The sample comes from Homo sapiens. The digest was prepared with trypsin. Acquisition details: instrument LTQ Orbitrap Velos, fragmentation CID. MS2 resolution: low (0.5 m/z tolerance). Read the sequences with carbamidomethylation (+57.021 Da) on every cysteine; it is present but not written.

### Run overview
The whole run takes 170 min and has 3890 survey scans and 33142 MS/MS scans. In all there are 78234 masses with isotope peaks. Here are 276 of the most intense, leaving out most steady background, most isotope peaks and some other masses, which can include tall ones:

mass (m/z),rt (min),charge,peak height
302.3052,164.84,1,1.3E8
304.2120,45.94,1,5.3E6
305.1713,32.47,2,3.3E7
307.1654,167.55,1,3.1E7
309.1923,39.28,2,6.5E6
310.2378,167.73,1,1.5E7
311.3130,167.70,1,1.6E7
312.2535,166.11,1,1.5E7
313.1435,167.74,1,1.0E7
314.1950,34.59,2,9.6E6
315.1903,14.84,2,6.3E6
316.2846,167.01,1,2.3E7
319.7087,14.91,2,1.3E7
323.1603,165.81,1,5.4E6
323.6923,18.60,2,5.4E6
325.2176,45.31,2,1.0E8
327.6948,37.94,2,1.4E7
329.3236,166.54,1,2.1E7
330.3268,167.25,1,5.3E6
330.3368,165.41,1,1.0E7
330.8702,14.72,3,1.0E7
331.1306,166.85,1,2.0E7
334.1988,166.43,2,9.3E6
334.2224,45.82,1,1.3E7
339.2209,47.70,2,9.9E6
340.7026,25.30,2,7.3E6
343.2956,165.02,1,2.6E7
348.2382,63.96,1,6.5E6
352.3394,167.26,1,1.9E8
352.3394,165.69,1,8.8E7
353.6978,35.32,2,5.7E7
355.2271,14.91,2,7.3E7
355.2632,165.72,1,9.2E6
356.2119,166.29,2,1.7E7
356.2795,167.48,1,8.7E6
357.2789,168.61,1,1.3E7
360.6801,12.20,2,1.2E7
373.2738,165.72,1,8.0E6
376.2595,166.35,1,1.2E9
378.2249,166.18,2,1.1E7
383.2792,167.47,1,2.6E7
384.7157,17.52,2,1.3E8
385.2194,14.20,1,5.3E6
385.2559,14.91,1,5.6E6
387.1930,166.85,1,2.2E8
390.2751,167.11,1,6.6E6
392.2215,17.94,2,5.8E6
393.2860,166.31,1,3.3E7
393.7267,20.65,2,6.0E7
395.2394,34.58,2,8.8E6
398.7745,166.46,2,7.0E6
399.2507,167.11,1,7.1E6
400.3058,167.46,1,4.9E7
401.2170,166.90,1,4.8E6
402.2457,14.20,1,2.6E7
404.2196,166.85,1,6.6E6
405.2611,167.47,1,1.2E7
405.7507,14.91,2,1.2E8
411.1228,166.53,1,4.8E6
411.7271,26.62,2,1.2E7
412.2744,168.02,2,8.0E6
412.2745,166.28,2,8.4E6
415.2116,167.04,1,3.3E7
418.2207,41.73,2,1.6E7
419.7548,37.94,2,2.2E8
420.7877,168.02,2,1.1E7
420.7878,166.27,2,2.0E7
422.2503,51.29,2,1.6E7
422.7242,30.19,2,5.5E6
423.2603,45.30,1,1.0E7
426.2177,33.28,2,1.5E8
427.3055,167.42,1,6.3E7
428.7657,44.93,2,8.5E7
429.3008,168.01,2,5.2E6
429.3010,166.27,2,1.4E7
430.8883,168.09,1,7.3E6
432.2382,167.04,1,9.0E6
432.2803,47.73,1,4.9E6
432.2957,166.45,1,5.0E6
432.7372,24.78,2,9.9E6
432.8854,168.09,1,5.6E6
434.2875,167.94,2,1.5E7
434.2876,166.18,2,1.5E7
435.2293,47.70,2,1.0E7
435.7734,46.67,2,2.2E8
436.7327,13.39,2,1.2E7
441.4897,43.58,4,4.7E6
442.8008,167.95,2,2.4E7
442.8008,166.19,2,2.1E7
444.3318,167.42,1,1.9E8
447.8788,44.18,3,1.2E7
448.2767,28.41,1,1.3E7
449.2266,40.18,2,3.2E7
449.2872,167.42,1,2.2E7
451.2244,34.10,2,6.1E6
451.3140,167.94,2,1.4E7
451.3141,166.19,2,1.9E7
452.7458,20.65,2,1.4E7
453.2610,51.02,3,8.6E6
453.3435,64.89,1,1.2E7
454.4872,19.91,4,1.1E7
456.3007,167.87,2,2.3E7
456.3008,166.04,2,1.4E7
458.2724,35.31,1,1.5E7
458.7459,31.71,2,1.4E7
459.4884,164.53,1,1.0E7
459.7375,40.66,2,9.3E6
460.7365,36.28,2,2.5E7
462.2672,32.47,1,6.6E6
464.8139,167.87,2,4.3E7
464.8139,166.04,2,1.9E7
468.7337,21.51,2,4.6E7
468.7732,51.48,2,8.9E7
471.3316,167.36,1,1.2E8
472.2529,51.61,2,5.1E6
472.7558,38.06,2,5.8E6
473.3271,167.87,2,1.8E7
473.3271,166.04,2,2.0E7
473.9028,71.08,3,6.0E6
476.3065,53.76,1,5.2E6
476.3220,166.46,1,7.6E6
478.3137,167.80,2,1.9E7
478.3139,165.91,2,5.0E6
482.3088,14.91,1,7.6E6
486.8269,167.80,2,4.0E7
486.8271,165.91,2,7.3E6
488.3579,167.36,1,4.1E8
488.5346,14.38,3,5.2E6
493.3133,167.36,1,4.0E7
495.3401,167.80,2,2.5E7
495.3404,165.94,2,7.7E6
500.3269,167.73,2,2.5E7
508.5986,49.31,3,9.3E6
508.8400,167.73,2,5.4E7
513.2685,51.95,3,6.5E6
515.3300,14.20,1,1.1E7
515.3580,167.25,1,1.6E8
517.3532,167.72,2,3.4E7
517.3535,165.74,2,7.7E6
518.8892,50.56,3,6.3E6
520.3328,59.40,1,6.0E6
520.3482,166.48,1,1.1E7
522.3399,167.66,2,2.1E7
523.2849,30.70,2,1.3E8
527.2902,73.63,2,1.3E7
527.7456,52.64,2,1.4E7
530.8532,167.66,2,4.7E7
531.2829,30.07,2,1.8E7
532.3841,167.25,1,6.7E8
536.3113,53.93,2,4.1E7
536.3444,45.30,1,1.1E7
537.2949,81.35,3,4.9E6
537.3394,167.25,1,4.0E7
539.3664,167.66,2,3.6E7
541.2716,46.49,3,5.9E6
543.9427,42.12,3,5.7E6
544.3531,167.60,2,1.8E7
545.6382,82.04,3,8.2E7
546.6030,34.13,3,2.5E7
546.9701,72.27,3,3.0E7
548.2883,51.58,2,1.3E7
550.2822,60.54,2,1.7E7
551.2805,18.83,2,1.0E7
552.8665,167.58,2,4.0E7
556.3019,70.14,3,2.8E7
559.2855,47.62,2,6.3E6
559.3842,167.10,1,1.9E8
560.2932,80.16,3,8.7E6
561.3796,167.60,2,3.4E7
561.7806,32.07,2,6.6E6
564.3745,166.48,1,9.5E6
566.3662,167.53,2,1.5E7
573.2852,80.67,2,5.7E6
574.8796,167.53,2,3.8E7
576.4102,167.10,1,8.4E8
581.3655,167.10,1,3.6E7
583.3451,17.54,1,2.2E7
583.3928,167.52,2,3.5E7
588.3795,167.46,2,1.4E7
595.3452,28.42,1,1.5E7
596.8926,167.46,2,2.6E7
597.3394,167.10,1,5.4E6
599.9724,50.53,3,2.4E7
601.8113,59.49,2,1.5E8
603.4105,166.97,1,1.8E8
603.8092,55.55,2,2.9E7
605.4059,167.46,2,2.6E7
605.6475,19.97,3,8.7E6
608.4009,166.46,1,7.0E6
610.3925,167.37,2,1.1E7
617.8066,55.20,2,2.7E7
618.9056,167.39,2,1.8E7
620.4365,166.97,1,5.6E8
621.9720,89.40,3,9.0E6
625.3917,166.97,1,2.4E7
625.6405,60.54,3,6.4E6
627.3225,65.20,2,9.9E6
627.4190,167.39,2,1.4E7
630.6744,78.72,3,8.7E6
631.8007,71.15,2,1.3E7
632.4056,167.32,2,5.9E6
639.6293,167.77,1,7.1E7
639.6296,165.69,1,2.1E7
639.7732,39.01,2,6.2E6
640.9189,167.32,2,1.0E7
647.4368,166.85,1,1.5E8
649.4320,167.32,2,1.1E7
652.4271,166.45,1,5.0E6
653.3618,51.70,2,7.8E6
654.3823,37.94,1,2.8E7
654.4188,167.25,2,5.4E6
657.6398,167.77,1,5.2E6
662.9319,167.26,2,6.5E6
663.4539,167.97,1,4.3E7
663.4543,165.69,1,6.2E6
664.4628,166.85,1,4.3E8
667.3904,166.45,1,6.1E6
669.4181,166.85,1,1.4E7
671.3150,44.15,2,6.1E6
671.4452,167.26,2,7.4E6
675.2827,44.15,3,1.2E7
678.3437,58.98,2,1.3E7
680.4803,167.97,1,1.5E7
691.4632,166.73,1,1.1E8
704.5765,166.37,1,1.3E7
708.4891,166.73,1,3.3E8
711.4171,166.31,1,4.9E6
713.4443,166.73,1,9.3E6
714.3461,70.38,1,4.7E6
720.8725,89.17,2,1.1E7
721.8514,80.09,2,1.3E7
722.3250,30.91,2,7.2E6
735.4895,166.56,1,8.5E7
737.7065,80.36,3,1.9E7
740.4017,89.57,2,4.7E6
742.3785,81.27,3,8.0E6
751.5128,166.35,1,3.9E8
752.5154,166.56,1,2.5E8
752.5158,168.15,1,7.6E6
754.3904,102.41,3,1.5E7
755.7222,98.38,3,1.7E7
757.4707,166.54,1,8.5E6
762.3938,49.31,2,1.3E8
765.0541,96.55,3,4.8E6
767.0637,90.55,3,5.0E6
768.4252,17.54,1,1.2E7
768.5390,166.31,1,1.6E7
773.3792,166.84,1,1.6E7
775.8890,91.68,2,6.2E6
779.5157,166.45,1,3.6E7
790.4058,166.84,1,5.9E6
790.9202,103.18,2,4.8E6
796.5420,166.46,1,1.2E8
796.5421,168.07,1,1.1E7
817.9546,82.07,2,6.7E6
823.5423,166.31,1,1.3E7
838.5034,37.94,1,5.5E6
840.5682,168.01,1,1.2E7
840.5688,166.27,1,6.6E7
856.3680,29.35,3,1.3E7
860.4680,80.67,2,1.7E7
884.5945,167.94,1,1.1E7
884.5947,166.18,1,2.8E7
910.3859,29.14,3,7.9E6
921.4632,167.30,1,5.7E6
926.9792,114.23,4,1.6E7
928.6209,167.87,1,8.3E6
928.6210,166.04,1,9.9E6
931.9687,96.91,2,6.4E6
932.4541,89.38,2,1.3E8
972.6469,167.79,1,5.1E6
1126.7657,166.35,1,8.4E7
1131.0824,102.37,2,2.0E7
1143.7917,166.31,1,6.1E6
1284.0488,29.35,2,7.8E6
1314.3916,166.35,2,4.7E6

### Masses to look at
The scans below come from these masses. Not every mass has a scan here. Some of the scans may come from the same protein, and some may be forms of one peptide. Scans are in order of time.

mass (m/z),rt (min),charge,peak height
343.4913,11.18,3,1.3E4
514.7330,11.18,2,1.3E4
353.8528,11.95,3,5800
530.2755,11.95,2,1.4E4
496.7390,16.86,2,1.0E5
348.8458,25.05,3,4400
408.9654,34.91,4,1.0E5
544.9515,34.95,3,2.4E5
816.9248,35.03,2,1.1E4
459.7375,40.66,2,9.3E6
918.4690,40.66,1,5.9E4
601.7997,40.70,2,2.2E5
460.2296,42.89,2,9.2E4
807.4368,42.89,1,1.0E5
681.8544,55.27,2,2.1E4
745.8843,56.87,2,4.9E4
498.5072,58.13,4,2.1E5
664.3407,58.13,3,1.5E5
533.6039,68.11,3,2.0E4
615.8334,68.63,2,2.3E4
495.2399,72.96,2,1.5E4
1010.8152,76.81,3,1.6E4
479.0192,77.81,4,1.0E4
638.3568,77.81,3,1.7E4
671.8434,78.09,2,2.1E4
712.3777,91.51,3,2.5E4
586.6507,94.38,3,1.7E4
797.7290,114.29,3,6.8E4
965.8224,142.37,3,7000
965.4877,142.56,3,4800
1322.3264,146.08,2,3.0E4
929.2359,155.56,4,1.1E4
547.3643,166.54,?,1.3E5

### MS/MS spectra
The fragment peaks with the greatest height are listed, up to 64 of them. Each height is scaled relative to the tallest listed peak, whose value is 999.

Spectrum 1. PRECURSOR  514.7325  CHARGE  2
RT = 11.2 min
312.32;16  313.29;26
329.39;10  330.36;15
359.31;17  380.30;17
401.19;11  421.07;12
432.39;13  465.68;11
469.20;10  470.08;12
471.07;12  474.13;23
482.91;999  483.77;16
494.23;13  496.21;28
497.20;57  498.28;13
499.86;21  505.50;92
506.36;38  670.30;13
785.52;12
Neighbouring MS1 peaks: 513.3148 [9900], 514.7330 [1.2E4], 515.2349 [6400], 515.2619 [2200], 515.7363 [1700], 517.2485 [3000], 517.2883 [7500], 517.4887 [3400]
Possible sequences:
1. SRDYM(+15.99)NAR (high)
Protein: Cleavage stimulation factor subunit 3 (CSTF3, Q12996)
Ion assignments: nothing assigned

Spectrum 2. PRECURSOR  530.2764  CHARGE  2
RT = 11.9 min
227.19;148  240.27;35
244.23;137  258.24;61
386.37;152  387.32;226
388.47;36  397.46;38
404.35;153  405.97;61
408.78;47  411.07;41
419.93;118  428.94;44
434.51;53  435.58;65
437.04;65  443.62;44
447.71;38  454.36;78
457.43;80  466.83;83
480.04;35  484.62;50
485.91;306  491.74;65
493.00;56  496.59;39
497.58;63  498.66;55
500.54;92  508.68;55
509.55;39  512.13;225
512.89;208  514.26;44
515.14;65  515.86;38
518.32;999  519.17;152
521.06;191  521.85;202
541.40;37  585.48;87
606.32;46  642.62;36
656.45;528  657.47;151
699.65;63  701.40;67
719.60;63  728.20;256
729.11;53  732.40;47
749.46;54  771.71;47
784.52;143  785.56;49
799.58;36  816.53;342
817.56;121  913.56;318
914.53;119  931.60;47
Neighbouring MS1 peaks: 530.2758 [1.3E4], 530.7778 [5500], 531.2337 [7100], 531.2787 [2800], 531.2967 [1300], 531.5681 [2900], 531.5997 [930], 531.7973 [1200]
Possible sequences:
1. SRPLSDQEK (very high)
Protein: Glycogen phosphorylase, muscle form (PYGM, P00489, Oryctolagus cuniculus), a common contaminant
Ion assignments: 227.19 (b2-NH3) | 244.23 (b2) | 258.24 (y2-H2O) | 386.37 (y3-H2O) | 387.32 (y3-NH3) | 388.47 (y3-NH3 13C) | 404.35 (y3) | 408.78 (y7^2) | 454.36 (b4) | 541.40 (b5) | 606.32 (y5) | 656.45 (b6) | 657.47 (b6 13C) | 701.40 (y6-H2O) | 784.52 (b7) | 785.56 (b7 13C) | 799.58 (y7-NH3) | 816.53 (y7) | 817.56 (y7 13C) | 913.56 (b8) | 914.53 (b8 13C)

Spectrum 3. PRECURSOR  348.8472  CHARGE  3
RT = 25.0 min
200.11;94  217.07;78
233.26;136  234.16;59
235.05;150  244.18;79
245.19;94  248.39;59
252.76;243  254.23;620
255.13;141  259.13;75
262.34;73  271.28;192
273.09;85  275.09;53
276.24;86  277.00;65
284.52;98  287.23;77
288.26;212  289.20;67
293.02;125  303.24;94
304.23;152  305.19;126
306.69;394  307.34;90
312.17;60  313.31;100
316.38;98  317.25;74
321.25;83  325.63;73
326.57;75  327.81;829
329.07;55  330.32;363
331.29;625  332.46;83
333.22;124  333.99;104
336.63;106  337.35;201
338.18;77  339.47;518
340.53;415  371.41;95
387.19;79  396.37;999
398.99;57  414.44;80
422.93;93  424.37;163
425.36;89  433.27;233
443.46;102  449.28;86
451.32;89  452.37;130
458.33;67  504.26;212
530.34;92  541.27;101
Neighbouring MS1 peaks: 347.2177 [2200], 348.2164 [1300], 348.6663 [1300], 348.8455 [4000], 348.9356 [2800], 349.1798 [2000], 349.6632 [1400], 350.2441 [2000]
Possible sequences: not identified

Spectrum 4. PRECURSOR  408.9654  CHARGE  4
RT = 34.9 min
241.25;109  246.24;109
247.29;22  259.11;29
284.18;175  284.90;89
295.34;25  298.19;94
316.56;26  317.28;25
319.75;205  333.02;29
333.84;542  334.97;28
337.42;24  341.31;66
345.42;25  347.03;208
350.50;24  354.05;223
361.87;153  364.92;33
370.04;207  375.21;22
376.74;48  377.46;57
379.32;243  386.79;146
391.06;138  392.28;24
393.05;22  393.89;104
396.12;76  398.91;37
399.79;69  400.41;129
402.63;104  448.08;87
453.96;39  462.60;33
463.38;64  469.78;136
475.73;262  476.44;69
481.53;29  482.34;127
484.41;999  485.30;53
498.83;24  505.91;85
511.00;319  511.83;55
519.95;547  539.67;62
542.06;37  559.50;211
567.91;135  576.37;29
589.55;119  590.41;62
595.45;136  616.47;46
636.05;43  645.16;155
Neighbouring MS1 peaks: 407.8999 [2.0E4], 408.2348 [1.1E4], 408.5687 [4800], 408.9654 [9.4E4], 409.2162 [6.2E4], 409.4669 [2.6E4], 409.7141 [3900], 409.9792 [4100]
Possible sequences:
1. AHLCIAGSHAVNGVAR (very high)
Protein: Glycogen phosphorylase, muscle form (PYGM, P00489, Oryctolagus cuniculus), a common contaminant
Ion assignments: 246.24 (y2) | 333.84 (b6^2) | 345.42 (y3) | 482.34 (b4) | 484.41 (y10^2) | 511.00 (y11-H2O^2) | 519.95 (y11^2) | 559.50 (b11^2) | 595.45 (b5) | 645.16 (b13^2)

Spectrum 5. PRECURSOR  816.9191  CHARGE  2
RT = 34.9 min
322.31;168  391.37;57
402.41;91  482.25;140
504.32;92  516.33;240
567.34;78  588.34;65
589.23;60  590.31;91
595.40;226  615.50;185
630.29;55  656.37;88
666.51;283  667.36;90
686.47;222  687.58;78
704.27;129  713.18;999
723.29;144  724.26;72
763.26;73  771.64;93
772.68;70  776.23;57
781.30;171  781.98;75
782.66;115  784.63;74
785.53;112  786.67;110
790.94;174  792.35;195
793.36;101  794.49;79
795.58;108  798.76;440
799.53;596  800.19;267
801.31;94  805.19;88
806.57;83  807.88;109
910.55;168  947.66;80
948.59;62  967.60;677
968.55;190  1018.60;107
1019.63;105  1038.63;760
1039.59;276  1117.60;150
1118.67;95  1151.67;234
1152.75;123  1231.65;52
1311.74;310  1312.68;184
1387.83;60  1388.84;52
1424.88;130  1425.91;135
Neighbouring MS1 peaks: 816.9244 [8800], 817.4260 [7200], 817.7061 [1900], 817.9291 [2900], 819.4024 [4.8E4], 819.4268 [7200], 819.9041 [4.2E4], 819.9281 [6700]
Possible sequences:
1. AHLCIAGSHAVNGVAR (very high)
Protein: Glycogen phosphorylase, muscle form (PYGM, P00489, Oryctolagus cuniculus), a common contaminant
Ion assignments: 322.31 (b3) | 402.41 (y4) | 482.25 (b4) | 516.33 (y5) | 567.34 (a5) | 595.40 (b5) | 615.50 (y6) | 656.37 (y13^2) | 666.51 (b6) | 667.36 (b6 13C) | 686.47 (y7) | 687.58 (y7 13C) | 713.18 (y14^2) | 723.29 (b7) | 724.26 (b7 13C) | 807.88 (prec-H2O^2) | 910.55 (y9) | 947.66 (b9) | 948.59 (b9 13C) | 967.60 (y10) | 968.55 (y10 13C) | 1018.60 (b10) | 1038.63 (y11) | 1039.59 (y11 13C) | 1117.60 (b11) | 1118.67 (b11 13C) | 1151.67 (y12) | 1152.75 (y12 13C) | 1231.65 (b12) | 1311.74 (y13) | 1312.68 (y13 13C) | 1387.83 (b14) | 1388.84 (b14 13C) | 1424.88 (y14) | 1425.91 (y14 13C)

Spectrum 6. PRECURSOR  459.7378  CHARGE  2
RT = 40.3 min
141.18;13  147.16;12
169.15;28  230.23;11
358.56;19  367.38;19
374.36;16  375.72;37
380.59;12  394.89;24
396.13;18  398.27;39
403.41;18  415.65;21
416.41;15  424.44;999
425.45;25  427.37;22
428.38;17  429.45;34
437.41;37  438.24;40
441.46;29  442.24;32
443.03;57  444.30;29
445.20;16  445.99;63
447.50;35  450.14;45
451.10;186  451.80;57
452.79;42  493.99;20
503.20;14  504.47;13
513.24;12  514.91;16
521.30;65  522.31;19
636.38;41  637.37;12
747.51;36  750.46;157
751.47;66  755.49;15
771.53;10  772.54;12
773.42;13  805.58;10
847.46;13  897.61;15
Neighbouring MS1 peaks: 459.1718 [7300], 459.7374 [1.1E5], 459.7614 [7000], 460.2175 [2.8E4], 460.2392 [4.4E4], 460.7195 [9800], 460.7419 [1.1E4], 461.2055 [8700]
Possible sequences:
1. APNDFNLK (very high)
Protein: Glycogen phosphorylase, muscle form (PYGM, P00489, Oryctolagus cuniculus), a common contaminant
Ion assignments: 169.15 (b2) | 375.72 (y6^2) | 398.27 (b4) | 424.44 (y7^2) | 451.10 (prec-H2O^2) | 521.30 (y4) | 522.31 (y4 13C) | 636.38 (y5) | 637.37 (y5 13C) | 750.46 (y6) | 751.47 (y6 13C)

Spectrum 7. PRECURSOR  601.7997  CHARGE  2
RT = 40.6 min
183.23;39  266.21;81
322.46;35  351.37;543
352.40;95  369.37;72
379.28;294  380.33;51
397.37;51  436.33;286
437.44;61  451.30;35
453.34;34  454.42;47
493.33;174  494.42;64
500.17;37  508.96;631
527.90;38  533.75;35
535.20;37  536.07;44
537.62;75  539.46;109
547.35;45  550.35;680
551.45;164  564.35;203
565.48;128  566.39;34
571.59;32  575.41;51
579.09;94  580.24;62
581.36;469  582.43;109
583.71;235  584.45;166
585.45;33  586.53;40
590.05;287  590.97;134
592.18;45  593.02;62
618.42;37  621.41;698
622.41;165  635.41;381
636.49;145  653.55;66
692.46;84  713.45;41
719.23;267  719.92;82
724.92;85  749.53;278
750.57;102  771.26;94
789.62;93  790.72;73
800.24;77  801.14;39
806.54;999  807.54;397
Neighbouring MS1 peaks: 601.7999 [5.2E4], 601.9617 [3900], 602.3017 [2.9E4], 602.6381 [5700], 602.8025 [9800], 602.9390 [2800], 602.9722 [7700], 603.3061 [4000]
Possible sequences:
1. EGPIGQAGGGGFR (very high)
Protein: Pre-mRNA cleavage complex 2 protein Pcf11 (PCF11, O94913)
Ion assignments: 266.21 (b3-H2O) | 369.37 (a4) | 379.28 (y3 or b4-H2O) | 397.37 (b4) | 436.33 (y4 or b5-H2O) | 454.42 (b5) | 493.33 (y5) | 494.42 (y5 13C) | 508.96 (y11^2) | 550.35 (y6) | 551.45 (y6 13C) | 564.35 (b6-H2O) | 593.02 (prec-H2O^2) | 621.41 (y7) | 622.41 (y7 13C) | 635.41 (b7-H2O) | 636.49 (b7-H2O 13C) | 653.55 (b7) | 692.46 (b8-H2O) | 749.53 (y8 or b9-H2O) | 806.54 (y9) | 807.54 (y9 13C)

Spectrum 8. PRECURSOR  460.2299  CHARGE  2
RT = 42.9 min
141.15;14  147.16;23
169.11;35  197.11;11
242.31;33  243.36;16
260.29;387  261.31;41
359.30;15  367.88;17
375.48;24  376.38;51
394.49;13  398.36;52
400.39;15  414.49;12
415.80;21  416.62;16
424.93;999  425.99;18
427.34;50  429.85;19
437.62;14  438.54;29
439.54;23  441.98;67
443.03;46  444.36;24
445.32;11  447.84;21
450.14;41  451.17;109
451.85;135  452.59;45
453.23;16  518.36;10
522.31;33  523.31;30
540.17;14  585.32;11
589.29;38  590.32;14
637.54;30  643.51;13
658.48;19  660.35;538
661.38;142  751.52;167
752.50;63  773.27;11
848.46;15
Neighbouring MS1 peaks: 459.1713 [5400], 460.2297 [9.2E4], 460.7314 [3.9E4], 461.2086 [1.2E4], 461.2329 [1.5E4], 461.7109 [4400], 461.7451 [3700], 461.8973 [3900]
Compared with scan 6, this peptide measures about 0.98 Da heavier. Shared peaks include that scan's b2, b4 and y7^2.
Possible sequences:
1. APNDFN(+0.98)LK (very high)
Protein: Glycogen phosphorylase, muscle form (PYGM, P00489, Oryctolagus cuniculus), a common contaminant
Ion assignments: 147.16 (y1) | 169.11 (b2) | 242.31 (y2-H2O) | 260.29 (y2) | 375.48 (y3) | 376.38 (y6^2) | 398.36 (b4) | 424.93 (y7^2) | 451.17 (prec-H2O^2) | 522.31 (y4) | 637.54 (y5) | 660.35 (b6) | 661.38 (b6 13C) | 751.52 (y6) | 752.50 (y6 13C)

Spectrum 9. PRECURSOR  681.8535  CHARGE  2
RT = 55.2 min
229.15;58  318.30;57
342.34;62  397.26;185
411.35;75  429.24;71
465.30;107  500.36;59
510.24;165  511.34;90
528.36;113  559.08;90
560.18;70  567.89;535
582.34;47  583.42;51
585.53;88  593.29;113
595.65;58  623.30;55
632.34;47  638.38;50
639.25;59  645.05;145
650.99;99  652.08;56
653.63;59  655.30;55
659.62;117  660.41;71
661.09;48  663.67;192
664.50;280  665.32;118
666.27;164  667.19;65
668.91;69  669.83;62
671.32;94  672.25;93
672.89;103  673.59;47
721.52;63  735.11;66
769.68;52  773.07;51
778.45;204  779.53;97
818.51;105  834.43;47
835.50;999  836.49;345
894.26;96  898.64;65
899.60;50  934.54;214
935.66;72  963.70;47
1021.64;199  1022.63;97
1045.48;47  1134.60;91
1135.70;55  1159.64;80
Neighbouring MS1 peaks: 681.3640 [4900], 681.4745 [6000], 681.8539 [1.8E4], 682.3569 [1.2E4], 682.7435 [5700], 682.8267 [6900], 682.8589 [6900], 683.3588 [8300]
Possible sequences:
1. VELSVGGQQFNGK (very high)
Protein: Double-stranded RNA-binding protein Staufen homolog 1 (STAU1, O95793)
Ion assignments: 229.15 (b2) | 318.30 (y3) | 342.34 (b3) | 411.35 (b4-H2O) | 429.24 (b4) | 465.30 (y4) | 500.36 (a5) | 510.24 (b5-H2O) | 528.36 (b5) | 559.08 (y11-H2O^2) | 567.89 (y11^2) | 585.53 (b6) | 593.29 (y5) | 632.34 (y12^2) | 672.89 (prec-H2O^2) | 721.52 (y6) | 778.45 (y7) | 779.53 (y7 13C) | 818.51 (y8-NH3) | 835.50 (y8) | 836.49 (y8 13C) | 898.64 (b9) | 934.54 (y9) | 935.66 (y9 13C) | 1021.64 (y10) | 1022.63 (y10 13C) | 1045.48 (b10) | 1134.60 (y11) | 1135.70 (y11 13C) | 1159.64 (b11)

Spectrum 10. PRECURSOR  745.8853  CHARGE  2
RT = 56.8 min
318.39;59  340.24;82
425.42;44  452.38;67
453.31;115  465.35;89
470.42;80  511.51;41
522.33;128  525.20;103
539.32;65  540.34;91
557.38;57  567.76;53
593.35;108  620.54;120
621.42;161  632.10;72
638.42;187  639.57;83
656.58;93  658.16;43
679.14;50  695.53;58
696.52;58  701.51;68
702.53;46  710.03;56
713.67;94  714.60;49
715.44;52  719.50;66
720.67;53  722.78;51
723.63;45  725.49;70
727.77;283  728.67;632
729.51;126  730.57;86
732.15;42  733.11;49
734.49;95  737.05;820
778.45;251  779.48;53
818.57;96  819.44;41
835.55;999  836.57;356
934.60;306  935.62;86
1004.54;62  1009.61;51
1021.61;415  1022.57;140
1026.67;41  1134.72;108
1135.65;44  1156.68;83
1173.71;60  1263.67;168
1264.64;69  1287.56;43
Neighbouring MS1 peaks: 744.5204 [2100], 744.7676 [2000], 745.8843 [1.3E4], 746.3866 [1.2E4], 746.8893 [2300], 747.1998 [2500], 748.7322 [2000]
Relative to scan 9, this peptide measures about 128.06 Da heavier. Recurring here: that scan's y3, y4, y5, y7, y8, y9, y10 and y11. Shifted by that mass: scan 9's b3 to 470.42 (b4 here), b4 to 557.38 (b5 here), b5 to 656.58 (b6 here), b9 to 1026.67 (b10 here), b10 to 1173.71 (b11 here).
Possible sequences:
1. QVELSVGGQQFNGK (very high)
Protein: Double-stranded RNA-binding protein Staufen homolog 1 (STAU1, O95793)
Ion assignments: 318.39 (y3) | 340.24 (b3-NH3) | 452.38 (b4-H2O) | 453.31 (b4-NH3) | 465.35 (y4) | 470.42 (b4) | 511.51 (y10^2) | 539.32 (b5-H2O) | 540.34 (b5-NH3) | 557.38 (b5) | 593.35 (y5) | 638.42 (b6-H2O) | 639.57 (b6-H2O 13C) | 656.58 (b6) | 695.53 (b7-H2O) | 737.05 (prec-H2O^2) | 778.45 (y7) | 779.48 (y7 13C) | 818.57 (y8-NH3) | 819.44 (y8-NH3 13C) | 835.55 (y8) | 836.57 (y8 13C) | 934.60 (y9) | 935.62 (y9 13C) | 1004.54 (y10-NH3) | 1009.61 (b10-NH3) | 1021.61 (y10) | 1022.57 (y10 13C) | 1026.67 (b10) | 1134.72 (y11) | 1135.65 (y11 13C) | 1156.68 (b11-NH3) | 1173.71 (b11) | 1263.67 (y12) | 1264.64 (y12 13C)

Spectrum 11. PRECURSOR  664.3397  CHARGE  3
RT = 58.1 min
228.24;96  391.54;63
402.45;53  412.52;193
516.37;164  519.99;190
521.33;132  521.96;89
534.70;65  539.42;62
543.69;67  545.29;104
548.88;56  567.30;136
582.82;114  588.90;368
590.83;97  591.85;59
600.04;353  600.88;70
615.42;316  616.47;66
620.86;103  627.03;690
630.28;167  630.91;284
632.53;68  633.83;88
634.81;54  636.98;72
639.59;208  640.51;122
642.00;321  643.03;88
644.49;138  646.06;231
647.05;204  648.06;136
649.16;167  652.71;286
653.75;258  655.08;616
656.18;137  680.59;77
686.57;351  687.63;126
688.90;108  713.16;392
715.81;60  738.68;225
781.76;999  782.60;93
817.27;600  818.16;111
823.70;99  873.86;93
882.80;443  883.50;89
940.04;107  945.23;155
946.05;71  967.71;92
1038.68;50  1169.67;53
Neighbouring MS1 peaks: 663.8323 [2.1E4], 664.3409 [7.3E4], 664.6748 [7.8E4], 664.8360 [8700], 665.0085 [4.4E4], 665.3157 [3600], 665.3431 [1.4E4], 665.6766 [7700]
Against scan 5, the neutral mass is about 358.17 Da heavier. Recurring here: that scan's y4, y5, y6, y7, y10, y11 and y14^2.
Possible sequences:
1. INMAHLCIAGSHAVNGVAR (very high)
Protein: Glycogen phosphorylase, muscle form (PYGM, P00489, Oryctolagus cuniculus), a common contaminant
Ion assignments: 228.24 (b2) | 402.45 (y4) | 412.52 (y8^2) | 516.37 (y5) | 519.99 (y11^2) | 545.29 (y16^3) | 567.30 (b5) | 582.82 (b17^3 or y17-H2O^3) | 588.90 (y17^3) | 615.42 (y6) | 616.47 (y6 13C) | 627.03 (y18^3) | 644.49 (b12-H2O^2) | 686.57 (y7) | 687.63 (y7 13C) | 688.90 (b13^2) | 713.16 (y14^2) | 738.68 (b14^2) | 781.76 (y15^2) | 817.27 (y16^2) | 823.70 (y8) | 882.80 (y17^2) | 967.71 (y10) | 1038.68 (y11)

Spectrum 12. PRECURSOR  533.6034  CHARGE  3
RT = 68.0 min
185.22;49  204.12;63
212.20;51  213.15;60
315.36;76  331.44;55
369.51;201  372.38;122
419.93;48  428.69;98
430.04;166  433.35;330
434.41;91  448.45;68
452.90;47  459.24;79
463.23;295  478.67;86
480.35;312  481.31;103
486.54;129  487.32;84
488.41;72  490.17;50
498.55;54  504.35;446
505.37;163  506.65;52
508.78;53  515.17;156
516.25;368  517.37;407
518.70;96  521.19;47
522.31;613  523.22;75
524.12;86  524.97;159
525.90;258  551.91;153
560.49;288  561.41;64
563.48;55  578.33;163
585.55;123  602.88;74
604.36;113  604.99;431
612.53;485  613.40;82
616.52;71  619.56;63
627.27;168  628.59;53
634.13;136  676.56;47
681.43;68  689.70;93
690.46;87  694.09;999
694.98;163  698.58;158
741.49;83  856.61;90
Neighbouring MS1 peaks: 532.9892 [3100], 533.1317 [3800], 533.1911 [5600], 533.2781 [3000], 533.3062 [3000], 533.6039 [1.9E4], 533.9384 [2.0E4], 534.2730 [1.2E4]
Possible sequences:
1. RVLYPNDNFFEGK (very high)
Protein: Glycogen phosphorylase, muscle form (PYGM, P00489, Oryctolagus cuniculus) (or a close relative), a common contaminant
Ion assignments: 185.22 (b3^2) | 204.12 (y2) | 369.51 (b3) | 372.38 (b6^2) | 428.69 (y7^2) | 430.04 (b7^2) | 463.23 (y4-NH3) | 480.35 (y4) | 481.31 (y4 13C) | 560.49 (b9^2) | 627.27 (y5) | 634.13 (b10^2) | 698.58 (b11^2) | 741.49 (y6) | 856.61 (y7)

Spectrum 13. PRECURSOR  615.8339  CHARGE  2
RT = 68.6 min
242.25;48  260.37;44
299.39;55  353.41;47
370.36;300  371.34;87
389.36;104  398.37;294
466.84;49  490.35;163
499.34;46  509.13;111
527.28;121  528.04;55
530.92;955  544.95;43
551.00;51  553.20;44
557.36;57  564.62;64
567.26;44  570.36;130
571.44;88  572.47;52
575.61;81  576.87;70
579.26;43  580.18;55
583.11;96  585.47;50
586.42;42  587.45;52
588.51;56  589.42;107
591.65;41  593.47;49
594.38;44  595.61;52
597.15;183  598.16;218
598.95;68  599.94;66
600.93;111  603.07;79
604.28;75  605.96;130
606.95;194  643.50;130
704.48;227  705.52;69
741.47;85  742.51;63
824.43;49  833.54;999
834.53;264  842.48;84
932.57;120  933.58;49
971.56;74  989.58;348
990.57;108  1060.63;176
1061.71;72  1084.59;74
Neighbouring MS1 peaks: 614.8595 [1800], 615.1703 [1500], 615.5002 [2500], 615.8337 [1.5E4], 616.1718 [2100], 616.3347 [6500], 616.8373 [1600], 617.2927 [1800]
Possible sequences:
1. GLAGVEN(+0.98)VTELK (very high)
Protein: Glycogen phosphorylase, muscle form (PYGM, P00489, Oryctolagus cuniculus), a common contaminant
Ion assignments: 260.37 (y2) | 299.39 (b4) | 370.36 (a5) | 389.36 (y3) | 398.37 (b5) | 466.84 (y8^2) | 490.35 (y4) | 499.34 (a6) | 527.28 (b6) | 530.92 (y10^2) | 587.45 (y11^2) | 589.42 (y5) | 606.95 (prec-H2O^2) | 704.48 (y6) | 705.52 (y6 13C) | 741.47 (b8) | 824.43 (b9-H2O) | 833.54 (y7) | 834.53 (y7 13C) | 842.48 (b9) | 932.57 (y8) | 933.58 (y8 13C) | 989.58 (y9) | 990.57 (y9 13C) | 1060.63 (y10) | 1061.71 (y10 13C) | 1084.59 (b11)

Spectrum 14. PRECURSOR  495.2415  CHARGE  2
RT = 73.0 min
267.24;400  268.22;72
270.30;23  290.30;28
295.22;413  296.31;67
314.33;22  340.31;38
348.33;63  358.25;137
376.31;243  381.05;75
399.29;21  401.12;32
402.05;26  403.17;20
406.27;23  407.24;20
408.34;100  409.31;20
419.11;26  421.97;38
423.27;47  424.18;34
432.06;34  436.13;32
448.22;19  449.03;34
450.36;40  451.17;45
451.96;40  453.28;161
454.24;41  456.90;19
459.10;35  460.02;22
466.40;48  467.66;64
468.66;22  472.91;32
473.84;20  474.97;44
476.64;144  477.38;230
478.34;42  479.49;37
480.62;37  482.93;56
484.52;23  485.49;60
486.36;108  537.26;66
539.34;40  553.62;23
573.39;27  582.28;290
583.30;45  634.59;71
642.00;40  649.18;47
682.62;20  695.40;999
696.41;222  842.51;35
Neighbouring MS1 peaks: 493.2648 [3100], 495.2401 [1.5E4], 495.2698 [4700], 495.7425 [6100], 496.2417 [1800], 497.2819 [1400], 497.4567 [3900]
Possible sequences:
1. FFLEYDR (very high)
Protein: Activating molecule in BECN1-regulated autophagy protein 1 (AMBRA1, Q9C0C7)
Ion assignments: 267.24 (a2) | 290.30 (y2) | 295.22 (b2) | 408.34 (b3) | 409.31 (b3 13C) | 453.28 (y3) | 454.24 (y3 13C) | 486.36 (prec-H2O^2) | 537.26 (b4) | 582.28 (y4) | 583.30 (y4 13C) | 695.40 (y5) | 696.41 (y5 13C) | 842.51 (y6)

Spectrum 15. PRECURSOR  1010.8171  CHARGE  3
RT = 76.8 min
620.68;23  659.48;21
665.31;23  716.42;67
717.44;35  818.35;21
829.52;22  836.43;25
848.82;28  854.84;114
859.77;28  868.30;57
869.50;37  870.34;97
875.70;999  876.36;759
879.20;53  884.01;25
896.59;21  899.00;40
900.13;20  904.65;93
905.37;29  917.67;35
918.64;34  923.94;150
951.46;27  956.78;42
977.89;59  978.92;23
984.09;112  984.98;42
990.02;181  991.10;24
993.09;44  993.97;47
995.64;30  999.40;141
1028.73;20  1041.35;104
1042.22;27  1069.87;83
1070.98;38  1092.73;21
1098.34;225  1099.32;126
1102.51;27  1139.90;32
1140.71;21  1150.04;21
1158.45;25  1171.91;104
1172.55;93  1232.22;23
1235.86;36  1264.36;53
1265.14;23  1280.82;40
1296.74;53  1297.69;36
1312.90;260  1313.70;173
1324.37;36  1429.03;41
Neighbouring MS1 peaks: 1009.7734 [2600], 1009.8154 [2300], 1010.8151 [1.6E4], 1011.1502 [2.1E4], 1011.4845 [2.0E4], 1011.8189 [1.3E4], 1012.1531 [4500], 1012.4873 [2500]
Possible sequences:
1. FDGSPGQM(+15.99)GGGGPLR(+28.03)FEGPQGQLGGGCPLR (high)
Protein: Pre-mRNA cleavage complex 2 protein Pcf11 (PCF11, O94913)
Ion assignments: 659.48 (y6) | 716.42 (y7) | 717.44 (y7 13C) | 829.52 (y8) | 836.43 (b8) | 875.70 (y26^3) | 876.36 (b9-NH3) | 896.59 (b18^2) | 904.65 (y27^3) | 984.09 (y18^2) | 1041.35 (y20^2) | 1069.87 (y21^2) | 1098.34 (y22^2) | 1171.91 (y23^2) | 1235.86 (y24^2) | 1264.36 (y25^2) | 1296.74 (y13) | 1297.69 (y13 13C) | 1312.90 (y26^2)

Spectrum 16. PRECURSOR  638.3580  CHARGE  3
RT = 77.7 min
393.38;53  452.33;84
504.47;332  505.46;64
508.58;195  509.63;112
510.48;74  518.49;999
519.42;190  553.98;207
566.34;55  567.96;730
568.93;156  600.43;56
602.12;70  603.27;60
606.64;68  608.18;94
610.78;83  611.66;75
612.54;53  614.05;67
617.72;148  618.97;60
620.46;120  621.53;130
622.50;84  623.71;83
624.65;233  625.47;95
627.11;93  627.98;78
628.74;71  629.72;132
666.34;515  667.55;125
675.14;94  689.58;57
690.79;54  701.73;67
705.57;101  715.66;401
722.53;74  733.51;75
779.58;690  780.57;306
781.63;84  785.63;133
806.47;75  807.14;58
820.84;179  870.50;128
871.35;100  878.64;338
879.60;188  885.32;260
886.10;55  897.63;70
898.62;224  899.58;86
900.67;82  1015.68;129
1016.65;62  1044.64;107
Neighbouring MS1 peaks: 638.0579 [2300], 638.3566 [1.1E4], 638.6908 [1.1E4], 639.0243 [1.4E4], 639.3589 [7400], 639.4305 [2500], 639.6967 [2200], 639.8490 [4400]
Possible sequences:
1. RQLLNCLHVITLYNR (very high)
Protein: Glycogen phosphorylase, muscle form (PYGM, P00489, Oryctolagus cuniculus), a common contaminant
Ion assignments: 393.38 (b6^2) | 452.33 (y3) | 508.58 (y8^2) | 518.49 (b8^2) | 567.96 (b9^2) | 624.65 (b10^2) | 666.34 (y5) | 675.14 (b11^2) | 722.53 (b12-H2O^2) | 779.58 (y6) | 780.57 (y6 13C) | 785.63 (b6) | 878.64 (y7) | 879.60 (y7 13C) | 898.62 (b7) | 899.58 (b7 13C) | 1015.68 (y8) | 1016.65 (y8 13C)

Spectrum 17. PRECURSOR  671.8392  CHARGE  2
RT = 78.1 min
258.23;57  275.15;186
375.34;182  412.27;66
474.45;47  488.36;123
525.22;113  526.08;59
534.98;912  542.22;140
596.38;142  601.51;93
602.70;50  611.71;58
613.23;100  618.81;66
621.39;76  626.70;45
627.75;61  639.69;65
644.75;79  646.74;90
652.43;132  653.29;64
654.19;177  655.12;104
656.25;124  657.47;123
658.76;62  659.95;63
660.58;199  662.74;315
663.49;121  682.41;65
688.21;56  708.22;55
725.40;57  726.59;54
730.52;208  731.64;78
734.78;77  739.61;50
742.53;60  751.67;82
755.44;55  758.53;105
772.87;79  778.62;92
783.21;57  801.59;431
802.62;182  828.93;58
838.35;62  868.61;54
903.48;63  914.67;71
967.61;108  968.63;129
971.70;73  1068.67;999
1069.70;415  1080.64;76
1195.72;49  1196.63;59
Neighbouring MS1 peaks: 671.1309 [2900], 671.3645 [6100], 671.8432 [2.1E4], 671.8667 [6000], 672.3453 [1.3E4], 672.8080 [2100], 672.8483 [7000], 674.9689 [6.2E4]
Possible sequences:
1. CNPGLAEIIAER (very high)
Protein: Glycogen phosphorylase, muscle form (PYGM, P00489, Oryctolagus cuniculus), a common contaminant
Ion assignments: 258.23 (b2-NH3) | 275.15 (b2) | 375.34 (y3) | 412.27 (b4-NH3) | 488.36 (y4) | 525.22 (b5-NH3) | 534.98 (y10^2) | 542.22 (b5) | 596.38 (b6-NH3) | 601.51 (y5) | 613.23 (b6) | 662.74 (prec-H2O^2) | 725.40 (b7-NH3) | 730.52 (y6) | 731.64 (y6 13C) | 742.53 (b7) | 801.59 (y7) | 802.62 (y7 13C) | 838.35 (b8-NH3) | 914.67 (y8) | 968.63 (b9) | 971.70 (y9) | 1068.67 (y10) | 1069.70 (y10 13C)

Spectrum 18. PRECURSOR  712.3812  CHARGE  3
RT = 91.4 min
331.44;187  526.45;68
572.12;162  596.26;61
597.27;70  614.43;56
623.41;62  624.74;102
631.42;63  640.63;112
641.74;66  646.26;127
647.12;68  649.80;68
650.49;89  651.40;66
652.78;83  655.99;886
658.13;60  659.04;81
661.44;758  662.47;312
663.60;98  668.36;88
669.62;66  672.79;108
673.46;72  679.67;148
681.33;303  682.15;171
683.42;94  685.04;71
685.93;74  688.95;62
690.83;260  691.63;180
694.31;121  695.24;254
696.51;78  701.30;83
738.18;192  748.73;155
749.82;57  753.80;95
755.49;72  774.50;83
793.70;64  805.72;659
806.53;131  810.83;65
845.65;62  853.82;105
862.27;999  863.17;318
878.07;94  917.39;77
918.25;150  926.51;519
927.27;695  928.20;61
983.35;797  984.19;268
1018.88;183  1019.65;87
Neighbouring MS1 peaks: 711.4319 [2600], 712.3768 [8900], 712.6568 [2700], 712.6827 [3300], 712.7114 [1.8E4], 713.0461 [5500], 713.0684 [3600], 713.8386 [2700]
Possible sequences:
1. VAIQLN(+0.98)DTHPSLAIPELM(+15.99)R (low)
2. VAIQ(+0.98)LNDTHPSLAIPELM(+15.99)R (low)
These differ only in where the modification sits.
Protein: Glycogen phosphorylase, muscle form (PYGM, P00489, Oryctolagus cuniculus), a common contaminant
Ion assignments (top candidate): 331.44 (y5^2) | 572.12 (y10^2) | 623.41 (b6-NH3) | 640.63 (y11^2) | 646.26 (b12^2) | 655.99 (y17^3) | 661.44 (y5) | 662.47 (y5 13C) | 679.67 (y18^3) | 681.33 (b13^2) | 690.83 (y12^2) | 738.18 (b14^2) | 748.73 (y13^2) | 755.49 (b7) | 774.50 (y6) | 805.72 (y14^2) | 845.65 (y7) | 862.27 (y15^2) | 926.51 (y16^2) | 983.35 (y17^2) | 1018.88 (y18^2)

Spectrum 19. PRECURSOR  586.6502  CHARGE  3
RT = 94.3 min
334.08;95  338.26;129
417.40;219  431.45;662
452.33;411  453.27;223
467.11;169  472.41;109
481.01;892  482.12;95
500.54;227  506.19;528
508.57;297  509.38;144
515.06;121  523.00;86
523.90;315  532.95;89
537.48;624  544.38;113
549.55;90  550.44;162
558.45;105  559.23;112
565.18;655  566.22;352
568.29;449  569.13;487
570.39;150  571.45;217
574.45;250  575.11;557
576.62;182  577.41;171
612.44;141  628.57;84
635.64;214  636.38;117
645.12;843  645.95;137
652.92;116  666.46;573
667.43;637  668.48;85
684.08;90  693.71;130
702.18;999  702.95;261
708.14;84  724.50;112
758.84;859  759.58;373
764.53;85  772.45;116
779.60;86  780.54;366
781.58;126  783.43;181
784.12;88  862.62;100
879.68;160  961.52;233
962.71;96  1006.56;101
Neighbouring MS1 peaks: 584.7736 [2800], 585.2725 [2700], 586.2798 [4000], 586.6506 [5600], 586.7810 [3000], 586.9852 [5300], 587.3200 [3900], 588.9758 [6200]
Possible sequences:
1. QLLNCLHVITLYN(+0.98)R (high)
Protein: Glycogen phosphorylase, muscle form (PYGM, P00489, Oryctolagus cuniculus), a common contaminant
Ion assignments: 338.26 (b3-NH3) | 431.45 (b7-H2O^2 or y7-H2O^2) | 481.01 (b8-H2O^2) | 565.18 (y9^2) | 667.43 (y5) | 668.48 (y5 13C) | 702.18 (y11^2) | 724.50 (b6-H2O) | 758.84 (y12^2) | 780.54 (y6) | 781.58 (y6 13C) | 879.68 (y7 or b7)

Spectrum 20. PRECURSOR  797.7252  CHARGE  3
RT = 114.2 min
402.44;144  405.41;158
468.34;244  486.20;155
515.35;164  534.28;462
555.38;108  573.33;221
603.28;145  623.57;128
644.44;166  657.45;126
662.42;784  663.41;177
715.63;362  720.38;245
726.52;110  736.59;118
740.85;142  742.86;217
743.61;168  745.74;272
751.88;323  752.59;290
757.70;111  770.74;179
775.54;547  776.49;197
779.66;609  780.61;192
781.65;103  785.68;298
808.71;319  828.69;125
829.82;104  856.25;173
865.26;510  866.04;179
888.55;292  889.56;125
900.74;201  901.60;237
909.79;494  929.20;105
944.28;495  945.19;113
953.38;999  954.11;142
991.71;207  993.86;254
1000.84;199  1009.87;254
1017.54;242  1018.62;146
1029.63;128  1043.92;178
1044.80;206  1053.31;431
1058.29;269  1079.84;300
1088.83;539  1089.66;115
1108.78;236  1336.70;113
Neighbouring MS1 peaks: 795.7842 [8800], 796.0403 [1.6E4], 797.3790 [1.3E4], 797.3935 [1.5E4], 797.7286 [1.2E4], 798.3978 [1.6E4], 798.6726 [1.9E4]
Possible sequences:
1. DVASLSSQLQDTQ(+0.98)ELLQEETR (moderate)
2. DVASLSSQLQ(+0.98)DTQELLQEETR (very low)
3. DVASLSSQLQDTQELLQEETR isolated at M+1 (very low)
Protein: Myosin-11 (MYH11, P35749)
Ion assignments (top candidate): 405.41 (y3) | 468.34 (b5-H2O) | 486.20 (b5) | 515.35 (b10^2) | 534.28 (y4) | 555.38 (b6-H2O) | 573.33 (b6) | 623.57 (b12^2) | 644.44 (y5-H2O) | 662.42 (y5) | 663.41 (y5 13C) | 752.59 (b14^2) | 775.54 (y6) | 776.49 (y6 13C) | 808.71 (b15^2) | 865.26 (b16^2) | 888.55 (y7) | 889.56 (y7 13C) | 901.60 (b9) | 909.79 (y15^2) | 953.38 (y16^2) | 1017.54 (y8) | 1018.62 (y8 13C) | 1029.63 (b10) | 1053.31 (y18^2) | 1088.83 (y19^2)

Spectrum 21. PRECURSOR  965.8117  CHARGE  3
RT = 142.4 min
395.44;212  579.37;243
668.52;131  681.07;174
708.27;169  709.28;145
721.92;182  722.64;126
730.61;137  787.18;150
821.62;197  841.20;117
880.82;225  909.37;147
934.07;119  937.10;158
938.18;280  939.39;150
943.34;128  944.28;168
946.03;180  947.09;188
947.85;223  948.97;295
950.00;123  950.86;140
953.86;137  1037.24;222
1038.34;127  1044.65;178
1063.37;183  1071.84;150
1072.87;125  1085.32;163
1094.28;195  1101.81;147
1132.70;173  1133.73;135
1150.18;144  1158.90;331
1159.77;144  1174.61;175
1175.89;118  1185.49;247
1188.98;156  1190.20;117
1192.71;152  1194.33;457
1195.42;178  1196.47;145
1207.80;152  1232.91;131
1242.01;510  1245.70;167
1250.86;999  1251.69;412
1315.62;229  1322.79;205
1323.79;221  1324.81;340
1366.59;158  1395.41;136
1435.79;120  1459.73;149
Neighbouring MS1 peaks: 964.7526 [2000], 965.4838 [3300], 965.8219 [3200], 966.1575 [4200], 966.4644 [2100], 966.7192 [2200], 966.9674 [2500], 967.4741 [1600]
Possible sequences:
1. TFFILHDIN(+0.98)SDGVLDEQELEALFTK (low)
2. TFFILHDINSDGVLDEQELEALFTK isolated at M+1 (very low)
3. TFFILHDINSDGVLDEQ(+0.98)ELEALFTK (very low)
Protein: Nucleobindin-1 (NUCB1, Q02818), if the peptide is right
Ion assignments (top candidate): 395.44 (y3) | 579.37 (y5) | 821.62 (y7) | 1150.18 (b20-H2O^2) | 1158.90 (b20^2) | 1194.33 (y21^2) | 1207.80 (y10) | 1242.01 (y22-H2O^2 or b22-H2O^2) | 1250.86 (y22^2) | 1322.79 (y11) | 1435.79 (y12)

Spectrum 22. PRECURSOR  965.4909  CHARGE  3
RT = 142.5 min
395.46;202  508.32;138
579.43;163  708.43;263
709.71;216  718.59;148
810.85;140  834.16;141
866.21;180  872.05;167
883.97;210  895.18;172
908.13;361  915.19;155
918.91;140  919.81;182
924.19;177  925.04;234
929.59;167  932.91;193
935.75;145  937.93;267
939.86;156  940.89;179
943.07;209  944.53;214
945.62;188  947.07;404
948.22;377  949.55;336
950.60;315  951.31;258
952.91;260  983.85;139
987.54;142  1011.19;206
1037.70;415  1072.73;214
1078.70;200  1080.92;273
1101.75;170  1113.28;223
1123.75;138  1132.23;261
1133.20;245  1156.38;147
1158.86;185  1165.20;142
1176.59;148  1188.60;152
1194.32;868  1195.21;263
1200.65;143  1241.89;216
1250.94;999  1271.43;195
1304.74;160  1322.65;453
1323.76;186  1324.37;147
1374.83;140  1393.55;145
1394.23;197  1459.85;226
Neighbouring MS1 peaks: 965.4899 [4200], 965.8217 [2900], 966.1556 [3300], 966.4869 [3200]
Possible sequences:
1. TFFILHDINSDGVLDEQELEALFTK (very high)
Protein: Nucleobindin-1 (NUCB1, Q02818)
Ion assignments: 395.46 (y3) | 508.32 (y4) | 579.43 (y5) | 708.43 (y6) | 718.59 (y12^2) | 987.54 (b8) | 1011.19 (y18^2) | 1037.70 (b18^2) | 1078.70 (y9) | 1101.75 (b9) | 1158.86 (b20^2) | 1188.60 (b10) | 1194.32 (b21^2) | 1250.94 (b22^2) | 1304.74 (y11-H2O) | 1322.65 (y11) | 1324.37 (b23^2) | 1374.83 (b24^2) | 1459.85 (b13)

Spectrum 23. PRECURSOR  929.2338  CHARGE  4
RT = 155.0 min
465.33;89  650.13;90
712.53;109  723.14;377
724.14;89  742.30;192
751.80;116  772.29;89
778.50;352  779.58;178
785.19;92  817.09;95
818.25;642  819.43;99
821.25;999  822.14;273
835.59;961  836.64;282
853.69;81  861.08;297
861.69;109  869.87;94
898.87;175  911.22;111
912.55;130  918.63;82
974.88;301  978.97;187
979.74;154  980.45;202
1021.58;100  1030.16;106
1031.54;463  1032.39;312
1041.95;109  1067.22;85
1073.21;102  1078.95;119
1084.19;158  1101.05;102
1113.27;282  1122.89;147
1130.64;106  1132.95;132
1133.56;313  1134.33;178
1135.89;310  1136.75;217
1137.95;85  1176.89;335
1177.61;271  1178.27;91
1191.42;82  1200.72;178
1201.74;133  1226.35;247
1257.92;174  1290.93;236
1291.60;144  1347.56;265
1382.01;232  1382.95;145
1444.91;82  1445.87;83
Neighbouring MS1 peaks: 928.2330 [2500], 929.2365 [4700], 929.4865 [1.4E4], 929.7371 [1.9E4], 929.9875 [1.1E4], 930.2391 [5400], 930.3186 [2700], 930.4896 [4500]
Possible sequences:
1. GGAYPPR(+28.03)YFYPFPVPPLLYQVELSVGGQQFNGK (very low)
Protein: Double-stranded RNA-binding protein Staufen homolog 1 (STAU1, O95793), if the peptide is right
Ion assignments: 465.33 (y4) | 723.14 (b12^2) | 778.50 (y7) | 779.58 (y7 13C) | 821.25 (b14^2) | 835.59 (y8) | 836.64 (y8 13C) | 869.87 (b15^2) | 974.88 (b17^2) | 1021.58 (y10) | 1031.54 (b18^2) | 1122.89 (y29^3) | 1135.89 (y21^2) | 1176.89 (b20^2) | 1200.72 (b10) | 1201.74 (b10 13C) | 1226.35 (b21^2) | 1257.92 (y23^2) | 1290.93 (b22^2) | 1347.56 (b23^2) | 1382.01 (b24-H2O^2) | 1444.91 (b12) | 1445.87 (b12 13C)

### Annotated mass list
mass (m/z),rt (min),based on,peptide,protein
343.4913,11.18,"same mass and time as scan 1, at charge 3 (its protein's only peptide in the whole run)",SRDYM(+15.99)NAR,CSTF3 (rests on one peptide)
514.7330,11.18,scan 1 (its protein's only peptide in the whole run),SRDYM(+15.99)NAR,CSTF3 (rests on one peptide)
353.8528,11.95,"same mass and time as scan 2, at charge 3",SRPLSDQEK,"PYGM of Oryctolagus cuniculus, a contaminant"
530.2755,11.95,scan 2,SRPLSDQEK,"PYGM of Oryctolagus cuniculus, a contaminant"
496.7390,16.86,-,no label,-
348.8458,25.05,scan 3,no label,-
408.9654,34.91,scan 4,AHLCIAGSHAVNGVAR,"PYGM of Oryctolagus cuniculus, a contaminant"
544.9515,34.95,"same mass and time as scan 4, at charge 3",AHLCIAGSHAVNGVAR,"PYGM of Oryctolagus cuniculus, a contaminant"
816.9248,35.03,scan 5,AHLCIAGSHAVNGVAR,"PYGM of Oryctolagus cuniculus, a contaminant"
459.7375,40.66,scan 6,APNDFNLK,"PYGM of Oryctolagus cuniculus, a contaminant"
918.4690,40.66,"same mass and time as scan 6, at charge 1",APNDFNLK,"PYGM of Oryctolagus cuniculus, a contaminant"
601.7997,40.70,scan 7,EGPIGQAGGGGFR,PCF11
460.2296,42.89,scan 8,APNDFN(+0.98)LK,"PYGM of Oryctolagus cuniculus, a contaminant"
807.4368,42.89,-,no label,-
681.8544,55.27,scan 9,VELSVGGQQFNGK,STAU1
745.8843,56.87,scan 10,QVELSVGGQQFNGK,STAU1
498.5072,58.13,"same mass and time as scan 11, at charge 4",INMAHLCIAGSHAVNGVAR,"PYGM of Oryctolagus cuniculus, a contaminant"
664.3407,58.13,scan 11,INMAHLCIAGSHAVNGVAR,"PYGM of Oryctolagus cuniculus, a contaminant"
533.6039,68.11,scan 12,RVLYPNDNFFEGK,"PYGM of Oryctolagus cuniculus (or a close relative), a contaminant"
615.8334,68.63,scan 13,GLAGVEN(+0.98)VTELK,"PYGM of Oryctolagus cuniculus, a contaminant"
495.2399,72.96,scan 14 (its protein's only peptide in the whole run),FFLEYDR,AMBRA1 (rests on one peptide)
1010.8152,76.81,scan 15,FDGSPGQM(+15.99)GGGGPLR(+28.03)FEGPQGQLGGGCPLR,PCF11
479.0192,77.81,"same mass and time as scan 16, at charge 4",RQLLNCLHVITLYNR,"PYGM of Oryctolagus cuniculus, a contaminant"
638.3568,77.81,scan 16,RQLLNCLHVITLYNR,"PYGM of Oryctolagus cuniculus, a contaminant"
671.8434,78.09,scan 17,CNPGLAEIIAER,"PYGM of Oryctolagus cuniculus, a contaminant"
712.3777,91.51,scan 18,VAIQLN(+0.98)DTHPSLAIPELM(+15.99)R (site uncertain),"PYGM of Oryctolagus cuniculus, a contaminant"
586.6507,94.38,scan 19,QLLNCLHVITLYN(+0.98)R,"PYGM of Oryctolagus cuniculus, a contaminant"
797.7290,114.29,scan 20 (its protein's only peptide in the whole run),DVASLSSQLQDTQ(+0.98)ELLQEETR (modification uncertain),MYH11 (rests on one peptide)
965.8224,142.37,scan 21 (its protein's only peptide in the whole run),TFFILHDIN(+0.98)SDGVLDEQELEALFTK (uncertain),"NUCB1, if the peptide is right (rests on one peptide)"
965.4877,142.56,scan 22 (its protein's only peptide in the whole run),TFFILHDINSDGVLDEQELEALFTK,NUCB1 (rests on one peptide)
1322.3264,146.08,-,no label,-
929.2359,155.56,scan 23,GGAYPPR(+28.03)YFYPFPVPPLLYQVELSVGGQQFNGK (only a guess),"STAU1, if the peptide is right"
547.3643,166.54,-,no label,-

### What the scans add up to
- Scans 2, 4, 5, 6, 8, 11, 12, 13, 16, 17, 18 and 19: 10 peptides of Glycogen phosphorylase, muscle form (PYGM, P00489, Oryctolagus cuniculus), a common contaminant. These scans cover residues 2-10, 18-29, 249-256, 278-290, 334-352, 440-458, 496-507 and 576-590 of its 843 residues. 1 of the peptides could also come from a close relative.
- Scans 7 and 15: 2 peptides of Pre-mRNA cleavage complex 2 protein Pcf11 (PCF11, O94913). These scans cover residues 791-820 and 835-847 of its 1555 residues.
- Scans 9 and 10: 2 peptides of Double-stranded RNA-binding protein Staufen homolog 1 (STAU1, O95793). These scans cover residues 128-141 of its 577 residues. Scan 23 may belong here too.